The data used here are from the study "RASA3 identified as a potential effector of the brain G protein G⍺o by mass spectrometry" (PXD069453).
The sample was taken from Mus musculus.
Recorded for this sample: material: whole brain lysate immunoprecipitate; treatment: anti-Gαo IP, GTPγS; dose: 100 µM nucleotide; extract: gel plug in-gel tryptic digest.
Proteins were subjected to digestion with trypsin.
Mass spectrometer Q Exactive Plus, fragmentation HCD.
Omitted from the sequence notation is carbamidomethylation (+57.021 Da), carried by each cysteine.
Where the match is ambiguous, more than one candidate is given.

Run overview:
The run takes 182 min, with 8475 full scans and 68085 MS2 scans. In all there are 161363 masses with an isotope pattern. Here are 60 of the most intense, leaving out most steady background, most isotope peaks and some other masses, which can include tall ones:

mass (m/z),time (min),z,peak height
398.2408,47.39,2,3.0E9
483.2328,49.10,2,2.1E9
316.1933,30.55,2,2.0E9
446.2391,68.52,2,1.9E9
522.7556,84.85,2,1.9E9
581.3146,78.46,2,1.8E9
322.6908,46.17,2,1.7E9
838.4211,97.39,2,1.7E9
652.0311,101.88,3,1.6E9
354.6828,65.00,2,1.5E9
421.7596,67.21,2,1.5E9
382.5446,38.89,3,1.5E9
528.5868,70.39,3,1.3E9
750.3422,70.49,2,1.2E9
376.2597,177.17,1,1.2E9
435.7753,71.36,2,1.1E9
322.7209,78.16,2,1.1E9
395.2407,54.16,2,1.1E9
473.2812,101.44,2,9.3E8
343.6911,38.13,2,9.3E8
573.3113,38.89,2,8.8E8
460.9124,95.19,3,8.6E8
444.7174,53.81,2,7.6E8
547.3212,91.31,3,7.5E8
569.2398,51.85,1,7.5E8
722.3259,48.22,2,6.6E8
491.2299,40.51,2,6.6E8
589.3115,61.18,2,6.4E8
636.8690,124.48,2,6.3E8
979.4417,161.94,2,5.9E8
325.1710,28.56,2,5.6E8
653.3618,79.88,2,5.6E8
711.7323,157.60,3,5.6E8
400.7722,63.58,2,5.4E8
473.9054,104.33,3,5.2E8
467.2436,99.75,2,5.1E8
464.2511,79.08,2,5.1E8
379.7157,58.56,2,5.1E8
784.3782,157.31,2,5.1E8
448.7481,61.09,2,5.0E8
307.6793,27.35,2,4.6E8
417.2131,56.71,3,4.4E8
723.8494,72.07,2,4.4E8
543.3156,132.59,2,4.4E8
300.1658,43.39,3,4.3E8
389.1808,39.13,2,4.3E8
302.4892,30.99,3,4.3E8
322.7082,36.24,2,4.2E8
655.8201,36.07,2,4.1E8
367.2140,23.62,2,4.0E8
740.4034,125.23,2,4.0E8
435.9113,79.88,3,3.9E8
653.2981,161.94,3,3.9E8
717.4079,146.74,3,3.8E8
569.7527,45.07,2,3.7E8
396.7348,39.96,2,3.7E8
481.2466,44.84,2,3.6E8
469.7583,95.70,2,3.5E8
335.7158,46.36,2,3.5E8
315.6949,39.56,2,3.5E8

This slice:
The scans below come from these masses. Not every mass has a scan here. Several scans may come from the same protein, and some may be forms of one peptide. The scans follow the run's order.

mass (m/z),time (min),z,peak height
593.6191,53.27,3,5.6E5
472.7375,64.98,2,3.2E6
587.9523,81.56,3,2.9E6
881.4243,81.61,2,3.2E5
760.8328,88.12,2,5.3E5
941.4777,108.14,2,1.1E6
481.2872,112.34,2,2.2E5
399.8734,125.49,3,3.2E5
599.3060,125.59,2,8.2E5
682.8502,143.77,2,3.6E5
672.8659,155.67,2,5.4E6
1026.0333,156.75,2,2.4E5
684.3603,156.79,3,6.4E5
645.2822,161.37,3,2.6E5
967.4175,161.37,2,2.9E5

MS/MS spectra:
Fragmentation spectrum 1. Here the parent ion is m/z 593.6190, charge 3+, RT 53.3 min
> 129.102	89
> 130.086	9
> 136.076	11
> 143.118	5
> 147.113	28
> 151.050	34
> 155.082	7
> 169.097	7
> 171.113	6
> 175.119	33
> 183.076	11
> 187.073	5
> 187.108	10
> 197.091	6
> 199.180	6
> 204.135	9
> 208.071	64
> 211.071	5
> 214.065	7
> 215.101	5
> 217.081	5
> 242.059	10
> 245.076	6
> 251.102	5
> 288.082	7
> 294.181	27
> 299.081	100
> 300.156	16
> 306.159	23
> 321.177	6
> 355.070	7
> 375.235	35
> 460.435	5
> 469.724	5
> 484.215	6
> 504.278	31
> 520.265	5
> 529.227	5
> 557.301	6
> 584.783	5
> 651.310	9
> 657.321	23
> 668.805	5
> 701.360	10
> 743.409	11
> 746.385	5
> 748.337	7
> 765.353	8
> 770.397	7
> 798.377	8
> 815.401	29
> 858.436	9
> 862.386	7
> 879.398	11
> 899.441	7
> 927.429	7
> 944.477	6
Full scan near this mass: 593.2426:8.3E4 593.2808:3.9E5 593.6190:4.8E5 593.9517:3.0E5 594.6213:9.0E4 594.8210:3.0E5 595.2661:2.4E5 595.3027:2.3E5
Interpretation: LKDGENLENNM(+15.99)ESLR isolated at M+1, 0.99
Source protein: Ras GTPase-activating protein 3 (Rasa3, Q60790)
Annotation:
ion	m/z
y3	375.235
y1	175.119
y4	504.278
y7-CH4SO	815.401
b6	657.321
y7	879.398
y6-CH4SO	701.360
y5	651.310
y6	765.353
b8	899.441
b7	770.397
y6-NH3	748.337

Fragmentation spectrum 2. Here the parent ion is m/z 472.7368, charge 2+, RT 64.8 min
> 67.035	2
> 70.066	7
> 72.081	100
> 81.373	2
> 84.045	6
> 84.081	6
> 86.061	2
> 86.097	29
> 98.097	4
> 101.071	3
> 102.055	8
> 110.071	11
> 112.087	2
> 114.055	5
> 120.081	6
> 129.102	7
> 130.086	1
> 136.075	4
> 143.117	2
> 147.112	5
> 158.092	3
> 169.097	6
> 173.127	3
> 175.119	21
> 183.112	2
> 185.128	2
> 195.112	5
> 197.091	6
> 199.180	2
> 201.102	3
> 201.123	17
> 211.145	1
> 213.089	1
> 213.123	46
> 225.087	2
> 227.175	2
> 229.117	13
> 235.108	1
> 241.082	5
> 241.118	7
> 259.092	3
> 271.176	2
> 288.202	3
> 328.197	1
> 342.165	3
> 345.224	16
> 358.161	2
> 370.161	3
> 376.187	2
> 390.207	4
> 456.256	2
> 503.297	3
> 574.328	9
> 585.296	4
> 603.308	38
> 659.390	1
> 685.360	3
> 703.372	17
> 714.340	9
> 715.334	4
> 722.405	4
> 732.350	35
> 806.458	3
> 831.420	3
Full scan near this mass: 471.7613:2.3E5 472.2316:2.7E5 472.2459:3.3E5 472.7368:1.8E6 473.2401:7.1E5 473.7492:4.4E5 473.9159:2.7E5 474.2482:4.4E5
Interpretation: (+42.01)-AVEEEGLR, 0.99
Source protein: Ras GTPase-activating protein 3 (Rasa3, Q60790)
Annotation:
ion	m/z
immonium V	72.081
b2	213.123
y5	603.308
y6	732.350
immonium L/I	86.097
y1	175.119
VE-CO internal	201.123
y3	345.224
VE internal	229.117
y6-H2O	714.340
immonium E	102.055
immonium E-H2O	84.045
b2-H2O	195.112
EE-H2O internal	241.082
b1	114.055
y5-H2O	585.296
y1-NH3	158.092
y7	831.420
EE internal	259.092
y2	288.202
b3	342.165
a2	185.128
a1	86.061
y6-NH3 2+	358.161
immonium R-NH3	112.087
y2-NH3	271.176
y4-H2O	456.256
y3-NH3	328.197

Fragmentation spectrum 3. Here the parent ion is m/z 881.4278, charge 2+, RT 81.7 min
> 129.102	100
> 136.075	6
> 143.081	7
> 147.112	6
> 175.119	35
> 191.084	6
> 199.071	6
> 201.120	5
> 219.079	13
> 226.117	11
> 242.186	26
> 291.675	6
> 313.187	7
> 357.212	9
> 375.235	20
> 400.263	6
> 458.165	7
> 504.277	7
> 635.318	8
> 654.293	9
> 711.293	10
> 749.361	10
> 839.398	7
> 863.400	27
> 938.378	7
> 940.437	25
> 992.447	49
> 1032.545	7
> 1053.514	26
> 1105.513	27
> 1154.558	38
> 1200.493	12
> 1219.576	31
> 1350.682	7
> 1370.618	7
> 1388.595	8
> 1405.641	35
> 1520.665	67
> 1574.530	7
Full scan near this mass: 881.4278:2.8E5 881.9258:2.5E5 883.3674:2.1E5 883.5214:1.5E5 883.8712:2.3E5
Interpretation: LKDGENLENNMESLR, 0.99
Source protein: Ras GTPase-activating protein 3 (Rasa3, Q60790)
Annotation:
ion	m/z
y13	1520.665
y8	992.447
y1	175.119
y12	1405.641
y10	1219.576
y7	863.400
b2	242.186
y3	375.235
y6	749.361
b3	357.212
y5	635.318
y4	504.277

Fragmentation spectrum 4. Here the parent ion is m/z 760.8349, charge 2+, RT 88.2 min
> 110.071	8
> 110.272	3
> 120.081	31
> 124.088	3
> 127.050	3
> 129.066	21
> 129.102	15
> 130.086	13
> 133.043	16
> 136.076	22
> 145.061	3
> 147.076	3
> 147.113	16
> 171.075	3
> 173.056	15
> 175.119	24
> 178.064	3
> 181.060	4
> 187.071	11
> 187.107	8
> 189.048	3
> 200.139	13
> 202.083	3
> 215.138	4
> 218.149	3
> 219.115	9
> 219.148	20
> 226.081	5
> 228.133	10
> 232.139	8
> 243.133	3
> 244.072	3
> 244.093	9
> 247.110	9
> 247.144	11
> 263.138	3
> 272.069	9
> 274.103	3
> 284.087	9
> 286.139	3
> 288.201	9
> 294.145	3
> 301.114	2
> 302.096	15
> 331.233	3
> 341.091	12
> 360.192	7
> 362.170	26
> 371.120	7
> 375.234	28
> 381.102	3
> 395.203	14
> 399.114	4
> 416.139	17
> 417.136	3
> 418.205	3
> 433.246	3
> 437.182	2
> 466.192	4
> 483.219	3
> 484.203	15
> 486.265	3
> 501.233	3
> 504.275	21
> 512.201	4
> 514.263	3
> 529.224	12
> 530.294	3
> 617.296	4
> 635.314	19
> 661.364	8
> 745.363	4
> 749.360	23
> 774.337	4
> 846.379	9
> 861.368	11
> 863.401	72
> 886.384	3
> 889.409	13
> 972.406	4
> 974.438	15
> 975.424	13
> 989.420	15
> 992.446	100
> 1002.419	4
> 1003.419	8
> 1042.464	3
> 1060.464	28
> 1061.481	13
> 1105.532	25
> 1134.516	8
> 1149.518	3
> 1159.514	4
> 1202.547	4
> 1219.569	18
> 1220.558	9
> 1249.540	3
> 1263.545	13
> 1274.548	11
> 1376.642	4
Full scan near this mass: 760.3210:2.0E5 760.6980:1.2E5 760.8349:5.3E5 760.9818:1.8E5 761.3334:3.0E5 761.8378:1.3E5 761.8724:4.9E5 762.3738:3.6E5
Against scan 3, this peptide measures about 241.19 Da lighter. The peaks in common include that scan's y1, y3, y4, y5, y6, y7, y8 and y10.
Interpretation: DGENLENNMESLR, 0.99
Source protein: Ras GTPase-activating protein 3 (Rasa3, Q60790)
Annotation:
ion	m/z
y8	992.446
y7	863.401
y3	375.234
y9	1105.532
y1	175.119
y6	749.360
y4	504.275
y5	635.314
y10	1219.569
b4	416.139
b3	302.096
y8-H2O	974.438
b2	173.056
y8-NH3	975.424
NL-CO internal	200.139
b5	529.224
GE internal	187.071
NL internal	228.133
y7-NH3	846.379
b3-H2O	284.087
y2	288.201
EN internal	244.093
EN-H2O internal	226.081
b4-NH3	399.114
LE-CO internal	215.138
y10-NH3	1202.547
b5-NH3	512.201
a2	145.061
y4-H2O	486.265
LE internal	243.133
a3	274.103
GEN internal	301.114
Looks chimeric with: FVDVAQSTYDYGR, charge 2, m/z 760.86; its peaks: y2 232.139, b2 247.144, b3 362.170, y3 395.203, y6 774.337, y7 861.368, y9 1060.464

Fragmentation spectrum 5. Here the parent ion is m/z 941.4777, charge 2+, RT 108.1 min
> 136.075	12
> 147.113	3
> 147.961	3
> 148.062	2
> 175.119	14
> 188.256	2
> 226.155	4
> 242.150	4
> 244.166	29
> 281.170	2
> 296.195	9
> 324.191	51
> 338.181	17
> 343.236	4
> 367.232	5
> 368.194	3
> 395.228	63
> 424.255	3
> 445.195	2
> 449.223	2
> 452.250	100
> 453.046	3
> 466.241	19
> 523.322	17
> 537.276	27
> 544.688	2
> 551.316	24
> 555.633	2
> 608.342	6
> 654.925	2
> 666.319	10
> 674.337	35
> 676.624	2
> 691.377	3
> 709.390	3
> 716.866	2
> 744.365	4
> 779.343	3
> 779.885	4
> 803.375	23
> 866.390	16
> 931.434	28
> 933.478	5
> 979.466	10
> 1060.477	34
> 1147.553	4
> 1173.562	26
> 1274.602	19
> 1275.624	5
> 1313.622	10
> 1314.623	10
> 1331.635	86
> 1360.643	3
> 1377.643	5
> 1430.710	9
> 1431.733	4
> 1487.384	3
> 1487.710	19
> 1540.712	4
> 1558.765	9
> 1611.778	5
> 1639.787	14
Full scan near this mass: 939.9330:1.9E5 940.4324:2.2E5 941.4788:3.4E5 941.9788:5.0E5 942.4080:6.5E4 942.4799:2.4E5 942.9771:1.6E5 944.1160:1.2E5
Interpretation: (-17.03)-QVIAGVGTLEQEHAQYR, 0.99
Source protein: Ras GTPase-activating protein 3 (Rasa3, Q60790)
Annotation:
ion	m/z
b5	452.250
y11	1331.635
b4	395.228
b3	324.191
y5	674.337
y8	1060.477
y7	931.434
y4	537.276
y9	1173.562
b6	551.316
y6	803.375
y3	466.241
y13	1487.710
y10	1274.602
a6	523.322
y2	338.181
y1	175.119
immonium Y	136.075
y11-NH3	1314.623
y11-H2O	1313.622
y11 2+	666.319
a3	296.195
y14	1558.765
y12	1430.710
b7	608.342
a4	367.232
y13 2+	744.365
IAG internal	242.150
y14 2+	779.885
a5	424.255
b8-H2O	691.377
b8	709.390

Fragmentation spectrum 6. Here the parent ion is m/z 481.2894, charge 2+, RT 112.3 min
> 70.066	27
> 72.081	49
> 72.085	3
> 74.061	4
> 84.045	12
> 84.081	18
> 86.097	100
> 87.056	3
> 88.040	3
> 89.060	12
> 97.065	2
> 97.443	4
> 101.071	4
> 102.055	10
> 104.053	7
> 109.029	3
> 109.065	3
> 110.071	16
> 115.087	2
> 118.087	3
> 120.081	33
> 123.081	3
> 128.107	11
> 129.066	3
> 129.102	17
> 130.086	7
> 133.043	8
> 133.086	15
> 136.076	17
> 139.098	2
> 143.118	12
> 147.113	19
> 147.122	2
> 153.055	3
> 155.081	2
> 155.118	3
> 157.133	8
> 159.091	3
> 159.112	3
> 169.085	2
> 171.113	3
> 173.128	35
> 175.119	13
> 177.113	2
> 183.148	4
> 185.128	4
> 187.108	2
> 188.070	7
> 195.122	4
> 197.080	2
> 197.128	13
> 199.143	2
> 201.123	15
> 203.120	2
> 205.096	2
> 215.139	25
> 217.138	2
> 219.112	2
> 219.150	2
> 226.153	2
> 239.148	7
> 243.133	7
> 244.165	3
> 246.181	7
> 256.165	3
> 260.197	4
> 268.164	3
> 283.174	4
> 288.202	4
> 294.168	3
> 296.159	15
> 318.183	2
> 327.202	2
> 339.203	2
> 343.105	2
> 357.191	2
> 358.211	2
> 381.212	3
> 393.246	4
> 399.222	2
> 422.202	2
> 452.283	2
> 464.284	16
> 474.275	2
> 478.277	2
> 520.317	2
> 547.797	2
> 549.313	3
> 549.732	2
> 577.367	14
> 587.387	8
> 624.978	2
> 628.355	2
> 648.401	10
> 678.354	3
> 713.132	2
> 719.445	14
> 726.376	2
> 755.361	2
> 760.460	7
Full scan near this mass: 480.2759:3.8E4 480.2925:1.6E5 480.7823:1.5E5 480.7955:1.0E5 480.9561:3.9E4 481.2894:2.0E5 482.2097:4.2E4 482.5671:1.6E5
Interpretation: ELAAIAFVK, 0.99
Source protein: FHF complex subunit HOOK interacting protein 2A (Fhip2a, Q8CDM8) (or a close relative)
Annotation:
ion	m/z
immonium L/I	86.097
immonium V	72.081
immonium F	120.081
a2	215.139
y1	147.113
immonium K-NH3	84.081
y1-H2O	129.102
y4	464.284
b3-H2O	296.159
y7	719.445
y5	577.367
immonium E-H2O	84.045
a1	102.055
y6	648.401
LA-CO internal	157.133
y1-NH3	130.086
y2	246.181
b2	243.133
LA internal	185.128
y3	393.246
LAA internal	256.165
AAIA internal	327.202
AF internal	219.112

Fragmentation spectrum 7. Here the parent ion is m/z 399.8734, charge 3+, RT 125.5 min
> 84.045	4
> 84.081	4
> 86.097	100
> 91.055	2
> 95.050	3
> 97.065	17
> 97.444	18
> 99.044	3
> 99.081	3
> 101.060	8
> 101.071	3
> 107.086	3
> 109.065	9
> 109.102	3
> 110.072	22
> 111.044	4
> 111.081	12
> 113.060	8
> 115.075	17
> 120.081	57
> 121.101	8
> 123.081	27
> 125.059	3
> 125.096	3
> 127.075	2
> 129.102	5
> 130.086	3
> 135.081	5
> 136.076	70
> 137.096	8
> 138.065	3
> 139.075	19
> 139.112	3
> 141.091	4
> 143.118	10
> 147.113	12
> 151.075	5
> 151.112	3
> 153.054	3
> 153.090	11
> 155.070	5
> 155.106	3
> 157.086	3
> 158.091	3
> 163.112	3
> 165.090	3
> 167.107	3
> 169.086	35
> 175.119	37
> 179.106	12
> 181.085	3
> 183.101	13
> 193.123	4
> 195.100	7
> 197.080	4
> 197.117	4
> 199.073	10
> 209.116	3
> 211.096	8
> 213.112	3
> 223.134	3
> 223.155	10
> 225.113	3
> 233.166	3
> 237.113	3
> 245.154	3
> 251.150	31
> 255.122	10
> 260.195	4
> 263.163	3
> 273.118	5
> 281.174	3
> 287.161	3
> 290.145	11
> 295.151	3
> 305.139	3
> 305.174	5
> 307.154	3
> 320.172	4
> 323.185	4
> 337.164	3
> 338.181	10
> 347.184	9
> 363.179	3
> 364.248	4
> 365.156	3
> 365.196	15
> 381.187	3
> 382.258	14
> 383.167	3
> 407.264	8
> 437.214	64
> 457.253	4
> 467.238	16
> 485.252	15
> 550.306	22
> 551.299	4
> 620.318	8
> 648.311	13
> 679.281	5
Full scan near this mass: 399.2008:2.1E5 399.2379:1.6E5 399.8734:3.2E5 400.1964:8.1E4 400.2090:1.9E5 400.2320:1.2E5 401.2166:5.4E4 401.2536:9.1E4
Interpretation: HLSFYIFDR, 0.99
Source protein: Ras GTPase-activating protein 3 (Rasa3, Q60790)
Annotation:
ion	m/z
immonium L/I	86.097
immonium Y	136.076
y3	437.214
immonium F	120.081
y1	175.119
b2	251.150
immonium H	110.072
b4-H2O	467.238
b4	485.252
b5	648.311
y2	290.145
a2	223.155
b3	338.181
a5	620.318
y2-NH3	273.118
a4	457.253
b3-H2O	320.172
y1-NH3	158.091

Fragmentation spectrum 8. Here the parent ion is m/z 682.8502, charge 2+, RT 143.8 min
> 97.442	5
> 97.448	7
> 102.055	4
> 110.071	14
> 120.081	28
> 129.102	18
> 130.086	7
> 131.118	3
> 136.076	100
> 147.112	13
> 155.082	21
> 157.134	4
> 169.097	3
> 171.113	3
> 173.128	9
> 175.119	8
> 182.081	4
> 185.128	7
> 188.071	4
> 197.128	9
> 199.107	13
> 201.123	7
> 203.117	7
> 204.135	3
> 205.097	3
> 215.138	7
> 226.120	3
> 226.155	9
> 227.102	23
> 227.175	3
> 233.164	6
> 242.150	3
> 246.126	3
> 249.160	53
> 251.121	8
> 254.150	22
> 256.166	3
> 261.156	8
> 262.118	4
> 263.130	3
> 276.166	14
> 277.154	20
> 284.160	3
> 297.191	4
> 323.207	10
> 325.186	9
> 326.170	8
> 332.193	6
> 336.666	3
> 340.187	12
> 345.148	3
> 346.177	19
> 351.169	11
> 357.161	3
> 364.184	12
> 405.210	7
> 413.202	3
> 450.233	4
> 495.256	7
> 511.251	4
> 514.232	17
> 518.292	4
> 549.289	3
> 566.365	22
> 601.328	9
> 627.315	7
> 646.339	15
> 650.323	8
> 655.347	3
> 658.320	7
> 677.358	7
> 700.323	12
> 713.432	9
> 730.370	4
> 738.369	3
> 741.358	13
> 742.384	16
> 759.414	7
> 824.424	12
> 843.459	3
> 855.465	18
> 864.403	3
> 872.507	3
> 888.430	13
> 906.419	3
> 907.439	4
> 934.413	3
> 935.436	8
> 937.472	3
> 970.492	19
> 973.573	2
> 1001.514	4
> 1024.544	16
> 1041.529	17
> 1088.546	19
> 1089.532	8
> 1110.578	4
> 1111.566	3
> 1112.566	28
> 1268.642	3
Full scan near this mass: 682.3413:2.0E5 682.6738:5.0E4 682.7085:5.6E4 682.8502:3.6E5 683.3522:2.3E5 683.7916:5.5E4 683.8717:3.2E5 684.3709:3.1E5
Interpretation: IYSLFNLYM(+15.99)GK, 0.99
Source protein: Ras GTPase-activating protein 3 (Rasa3, Q60790)
Annotation:
ion	m/z
immonium Y	136.076
a2	249.160
immonium F	120.081
b2	277.154
b3-H2O	346.177
y9	1088.546
y1-H2O	129.102
y4	514.232
y9-CH4SO	1024.544
y1	147.112
y7	888.430
y6	741.358
b3	364.184
y7-CH4SO	824.424
y3	351.169
y6-CH4SO	677.358
y5	627.315
y1-NH3	130.086
y8	1001.514
y4-CH4SO	450.233
YSLF internal	511.251
b6	738.369
y2	204.135

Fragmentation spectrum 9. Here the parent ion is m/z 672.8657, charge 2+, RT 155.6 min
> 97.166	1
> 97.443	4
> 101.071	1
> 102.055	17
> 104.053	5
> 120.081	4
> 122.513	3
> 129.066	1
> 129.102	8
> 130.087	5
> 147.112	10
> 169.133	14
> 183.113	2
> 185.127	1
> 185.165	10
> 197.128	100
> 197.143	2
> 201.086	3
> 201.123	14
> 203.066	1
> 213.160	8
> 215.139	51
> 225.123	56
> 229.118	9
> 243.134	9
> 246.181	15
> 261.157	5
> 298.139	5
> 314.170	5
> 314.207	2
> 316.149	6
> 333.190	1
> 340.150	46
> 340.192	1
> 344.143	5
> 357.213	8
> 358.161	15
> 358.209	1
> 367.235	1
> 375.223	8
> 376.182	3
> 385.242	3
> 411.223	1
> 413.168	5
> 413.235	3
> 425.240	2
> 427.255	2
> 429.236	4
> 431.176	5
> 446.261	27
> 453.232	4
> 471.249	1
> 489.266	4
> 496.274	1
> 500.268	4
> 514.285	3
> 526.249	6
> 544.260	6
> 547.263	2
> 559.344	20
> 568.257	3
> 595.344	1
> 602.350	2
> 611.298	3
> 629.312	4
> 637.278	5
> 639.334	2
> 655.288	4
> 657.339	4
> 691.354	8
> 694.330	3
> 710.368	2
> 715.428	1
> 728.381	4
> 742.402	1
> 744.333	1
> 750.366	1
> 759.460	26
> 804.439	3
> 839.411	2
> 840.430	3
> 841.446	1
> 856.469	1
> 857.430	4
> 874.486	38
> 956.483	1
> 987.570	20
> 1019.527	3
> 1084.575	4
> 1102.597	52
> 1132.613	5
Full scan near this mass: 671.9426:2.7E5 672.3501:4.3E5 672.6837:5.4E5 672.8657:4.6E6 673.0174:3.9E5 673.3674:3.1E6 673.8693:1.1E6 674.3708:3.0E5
Interpretation: (+42.01)-SLDLDSIIAEVK, 0.75
Source protein: Keratin, type II cytoskeletal 1 (KRT1, P04264, Homo sapiens) (or a close relative), a common contaminant, if the peptide is right
Annotation:
ion	m/z
b2-H2O	225.123
y10	1102.597
a2	215.139
b3-H2O	340.150
y8	874.486
y4	446.261
y7	759.460
y5	559.344
y9	987.570
a1	102.055
y2	246.181
b3	358.161
SI internal	201.123
y1	147.112
LD internal	229.118
b2	243.134
y3	375.223
y1-H2O	129.102
y3-H2O	357.213
LDS internal	316.149
DLD internal	344.143
y1-NH3	130.087
IAE internal	314.170
LDS-H2O internal	298.139
DLDS internal	431.176
y4-NH3	429.236
b4-H2O	453.232
b6-H2O	655.288
b5-H2O	568.257
IAEV internal	413.235
SIIA internal	385.242
AE internal	201.086
SI-H2O internal	183.113
IIAE internal	427.255
SII internal	314.207
y8-H2O	856.469
b4	471.249
IA internal	185.127
DS internal	203.066

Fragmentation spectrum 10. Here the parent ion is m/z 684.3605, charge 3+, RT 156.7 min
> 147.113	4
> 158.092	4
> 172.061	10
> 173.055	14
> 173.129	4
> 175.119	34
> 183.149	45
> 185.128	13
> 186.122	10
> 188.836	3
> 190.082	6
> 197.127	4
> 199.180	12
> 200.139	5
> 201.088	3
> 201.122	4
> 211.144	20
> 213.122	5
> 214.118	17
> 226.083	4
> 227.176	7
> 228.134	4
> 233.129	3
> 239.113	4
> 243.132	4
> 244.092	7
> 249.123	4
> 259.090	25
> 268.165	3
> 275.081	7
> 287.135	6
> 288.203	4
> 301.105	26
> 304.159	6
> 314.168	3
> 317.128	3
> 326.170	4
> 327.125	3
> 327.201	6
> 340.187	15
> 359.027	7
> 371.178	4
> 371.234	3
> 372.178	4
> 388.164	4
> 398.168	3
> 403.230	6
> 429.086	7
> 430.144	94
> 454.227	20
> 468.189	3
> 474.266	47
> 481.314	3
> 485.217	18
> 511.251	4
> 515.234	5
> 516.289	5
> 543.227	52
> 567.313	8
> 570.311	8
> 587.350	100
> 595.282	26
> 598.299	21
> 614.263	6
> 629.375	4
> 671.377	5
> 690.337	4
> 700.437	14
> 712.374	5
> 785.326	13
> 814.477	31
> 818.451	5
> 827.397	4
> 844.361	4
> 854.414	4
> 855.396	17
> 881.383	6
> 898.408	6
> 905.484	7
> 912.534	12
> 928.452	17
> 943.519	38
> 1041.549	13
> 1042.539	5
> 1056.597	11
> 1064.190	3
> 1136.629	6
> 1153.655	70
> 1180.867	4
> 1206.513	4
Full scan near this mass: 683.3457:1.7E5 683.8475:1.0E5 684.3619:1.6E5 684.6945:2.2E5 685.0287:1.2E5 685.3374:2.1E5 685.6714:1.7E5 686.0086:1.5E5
Interpretation: GDQPLCNIPIENILAVER, 0.99
Source protein: Ras GTPase-activating protein 3 (Rasa3, Q60790)
Annotation:
ion	m/z
y5	587.350
y10	1153.655
y4	474.266
y8	943.519
y1	175.119
y7	814.477
PLCNI internal	598.299
DQPL internal	454.227
PLCN internal	485.217
PIE internal	340.187
b2	173.055
y6	700.437
b7	785.326
y9	1056.597
PIENI internal	567.313
b8	898.408
b8-NH3	881.383
y3	403.230
y10-NH3	1136.629
y2-NH3	287.135
y2	304.159
y14-H2O 2+	818.451
LCN internal	388.164
b5	511.251
y1-NH3	158.092
b4	398.168

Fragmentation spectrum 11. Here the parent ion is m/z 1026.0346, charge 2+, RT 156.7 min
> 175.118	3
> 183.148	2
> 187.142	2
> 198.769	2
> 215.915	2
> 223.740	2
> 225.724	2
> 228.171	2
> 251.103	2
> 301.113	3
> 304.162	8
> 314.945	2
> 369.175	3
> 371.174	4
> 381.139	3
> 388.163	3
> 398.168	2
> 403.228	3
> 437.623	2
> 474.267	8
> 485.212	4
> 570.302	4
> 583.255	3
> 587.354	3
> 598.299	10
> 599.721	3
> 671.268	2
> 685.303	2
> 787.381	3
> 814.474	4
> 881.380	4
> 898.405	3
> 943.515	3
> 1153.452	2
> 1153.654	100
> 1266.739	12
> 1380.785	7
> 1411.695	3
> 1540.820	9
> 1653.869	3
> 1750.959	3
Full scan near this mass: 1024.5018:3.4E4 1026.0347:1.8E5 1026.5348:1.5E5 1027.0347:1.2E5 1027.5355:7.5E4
The same neutral mass as scan 10, at another charge and at about the same time. The peaks in common include scan 10's y1, y2, y3, y4, y5, y7, y8 and y10.
Interpretation: GDQPLCNIPIENILAVER, 0.99
Source protein: Ras GTPase-activating protein 3 (Rasa3, Q60790)
Annotation:
ion	m/z
y10	1153.654
y11	1266.739
PLCNI internal	598.299
y13	1540.820
y4	474.267
y2	304.162
y12	1380.785
PLC internal	371.174
y7	814.474
b8-NH3	881.380
y15	1750.959
y1	175.118
y8	943.515
b8	898.405
b3	301.113
b4-NH3	381.139
LCN internal	388.163
y3	403.228
y5	587.354
b4	398.168

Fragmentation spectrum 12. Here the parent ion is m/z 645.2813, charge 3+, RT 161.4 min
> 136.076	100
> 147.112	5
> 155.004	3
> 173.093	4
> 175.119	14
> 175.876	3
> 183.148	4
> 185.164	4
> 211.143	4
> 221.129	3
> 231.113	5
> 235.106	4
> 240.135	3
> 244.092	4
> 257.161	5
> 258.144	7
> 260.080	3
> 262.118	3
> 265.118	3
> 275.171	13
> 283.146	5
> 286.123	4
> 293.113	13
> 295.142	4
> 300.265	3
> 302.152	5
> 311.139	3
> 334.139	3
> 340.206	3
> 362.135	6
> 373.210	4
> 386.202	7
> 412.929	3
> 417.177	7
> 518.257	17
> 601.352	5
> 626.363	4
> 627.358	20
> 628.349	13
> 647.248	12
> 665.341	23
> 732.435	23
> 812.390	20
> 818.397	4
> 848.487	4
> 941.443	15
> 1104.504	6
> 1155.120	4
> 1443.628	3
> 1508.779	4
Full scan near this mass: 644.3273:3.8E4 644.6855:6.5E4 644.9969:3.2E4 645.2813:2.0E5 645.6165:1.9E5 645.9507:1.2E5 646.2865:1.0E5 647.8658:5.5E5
Interpretation: ESYMATFYEFFNEQK, 0.90
Source protein: Ras GTPase-activating protein 3 (Rasa3, Q60790)
Annotation:
ion	m/z
immonium Y	136.076
y6	812.390
y4	518.257
y7	941.443
y2	275.171
YE internal	293.113
y2-NH3	258.144
y3-H2O	386.202
b3-H2O	362.135
y8	1104.504
y1	147.112
FY-CO internal	283.146
y2-H2O	257.161
NE internal	244.092
FF internal	295.142
AT internal	173.093
FY internal	311.139
YE-CO internal	265.118
FN internal	262.118

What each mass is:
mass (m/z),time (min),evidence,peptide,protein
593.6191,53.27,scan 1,LKDGENLENNM(+15.99)ESLR isolated at M+1,Rasa3
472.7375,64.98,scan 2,(+42.01)-AVEEEGLR,Rasa3
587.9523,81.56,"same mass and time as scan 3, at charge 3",LKDGENLENNMESLR,Rasa3
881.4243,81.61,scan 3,LKDGENLENNMESLR,Rasa3
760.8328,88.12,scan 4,DGENLENNMESLR,Rasa3
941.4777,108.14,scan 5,(-17.03)-QVIAGVGTLEQEHAQYR,Rasa3
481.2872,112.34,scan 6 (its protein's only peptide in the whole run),ELAAIAFVK,Fhip2a (or a close relative) (rests on one peptide)
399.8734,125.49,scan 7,HLSFYIFDR,Rasa3
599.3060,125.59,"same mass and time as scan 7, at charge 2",HLSFYIFDR,Rasa3
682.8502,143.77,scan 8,IYSLFNLYM(+15.99)GK,Rasa3
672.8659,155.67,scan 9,(+42.01)-SLDLDSIIAEVK (uncertain),"KRT1 of Homo sapiens (or a close relative), a contaminant, if the peptide is right"
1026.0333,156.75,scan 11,GDQPLCNIPIENILAVER,Rasa3
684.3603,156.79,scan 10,GDQPLCNIPIENILAVER,Rasa3
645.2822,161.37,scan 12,ESYMATFYEFFNEQK,Rasa3
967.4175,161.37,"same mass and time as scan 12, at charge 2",ESYMATFYEFFNEQK,Rasa3

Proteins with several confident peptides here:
- Scans 1, 2, 3, 4, 5, 7, 8, 10, 11 and 12: 8 peptides of Ras GTPase-activating protein 3 (Rasa3, Q60790). These scans cover residues 2-9, 75-83, 417-431, 535-549, 617-634, 733-743 and 782-798 of its 834 residues.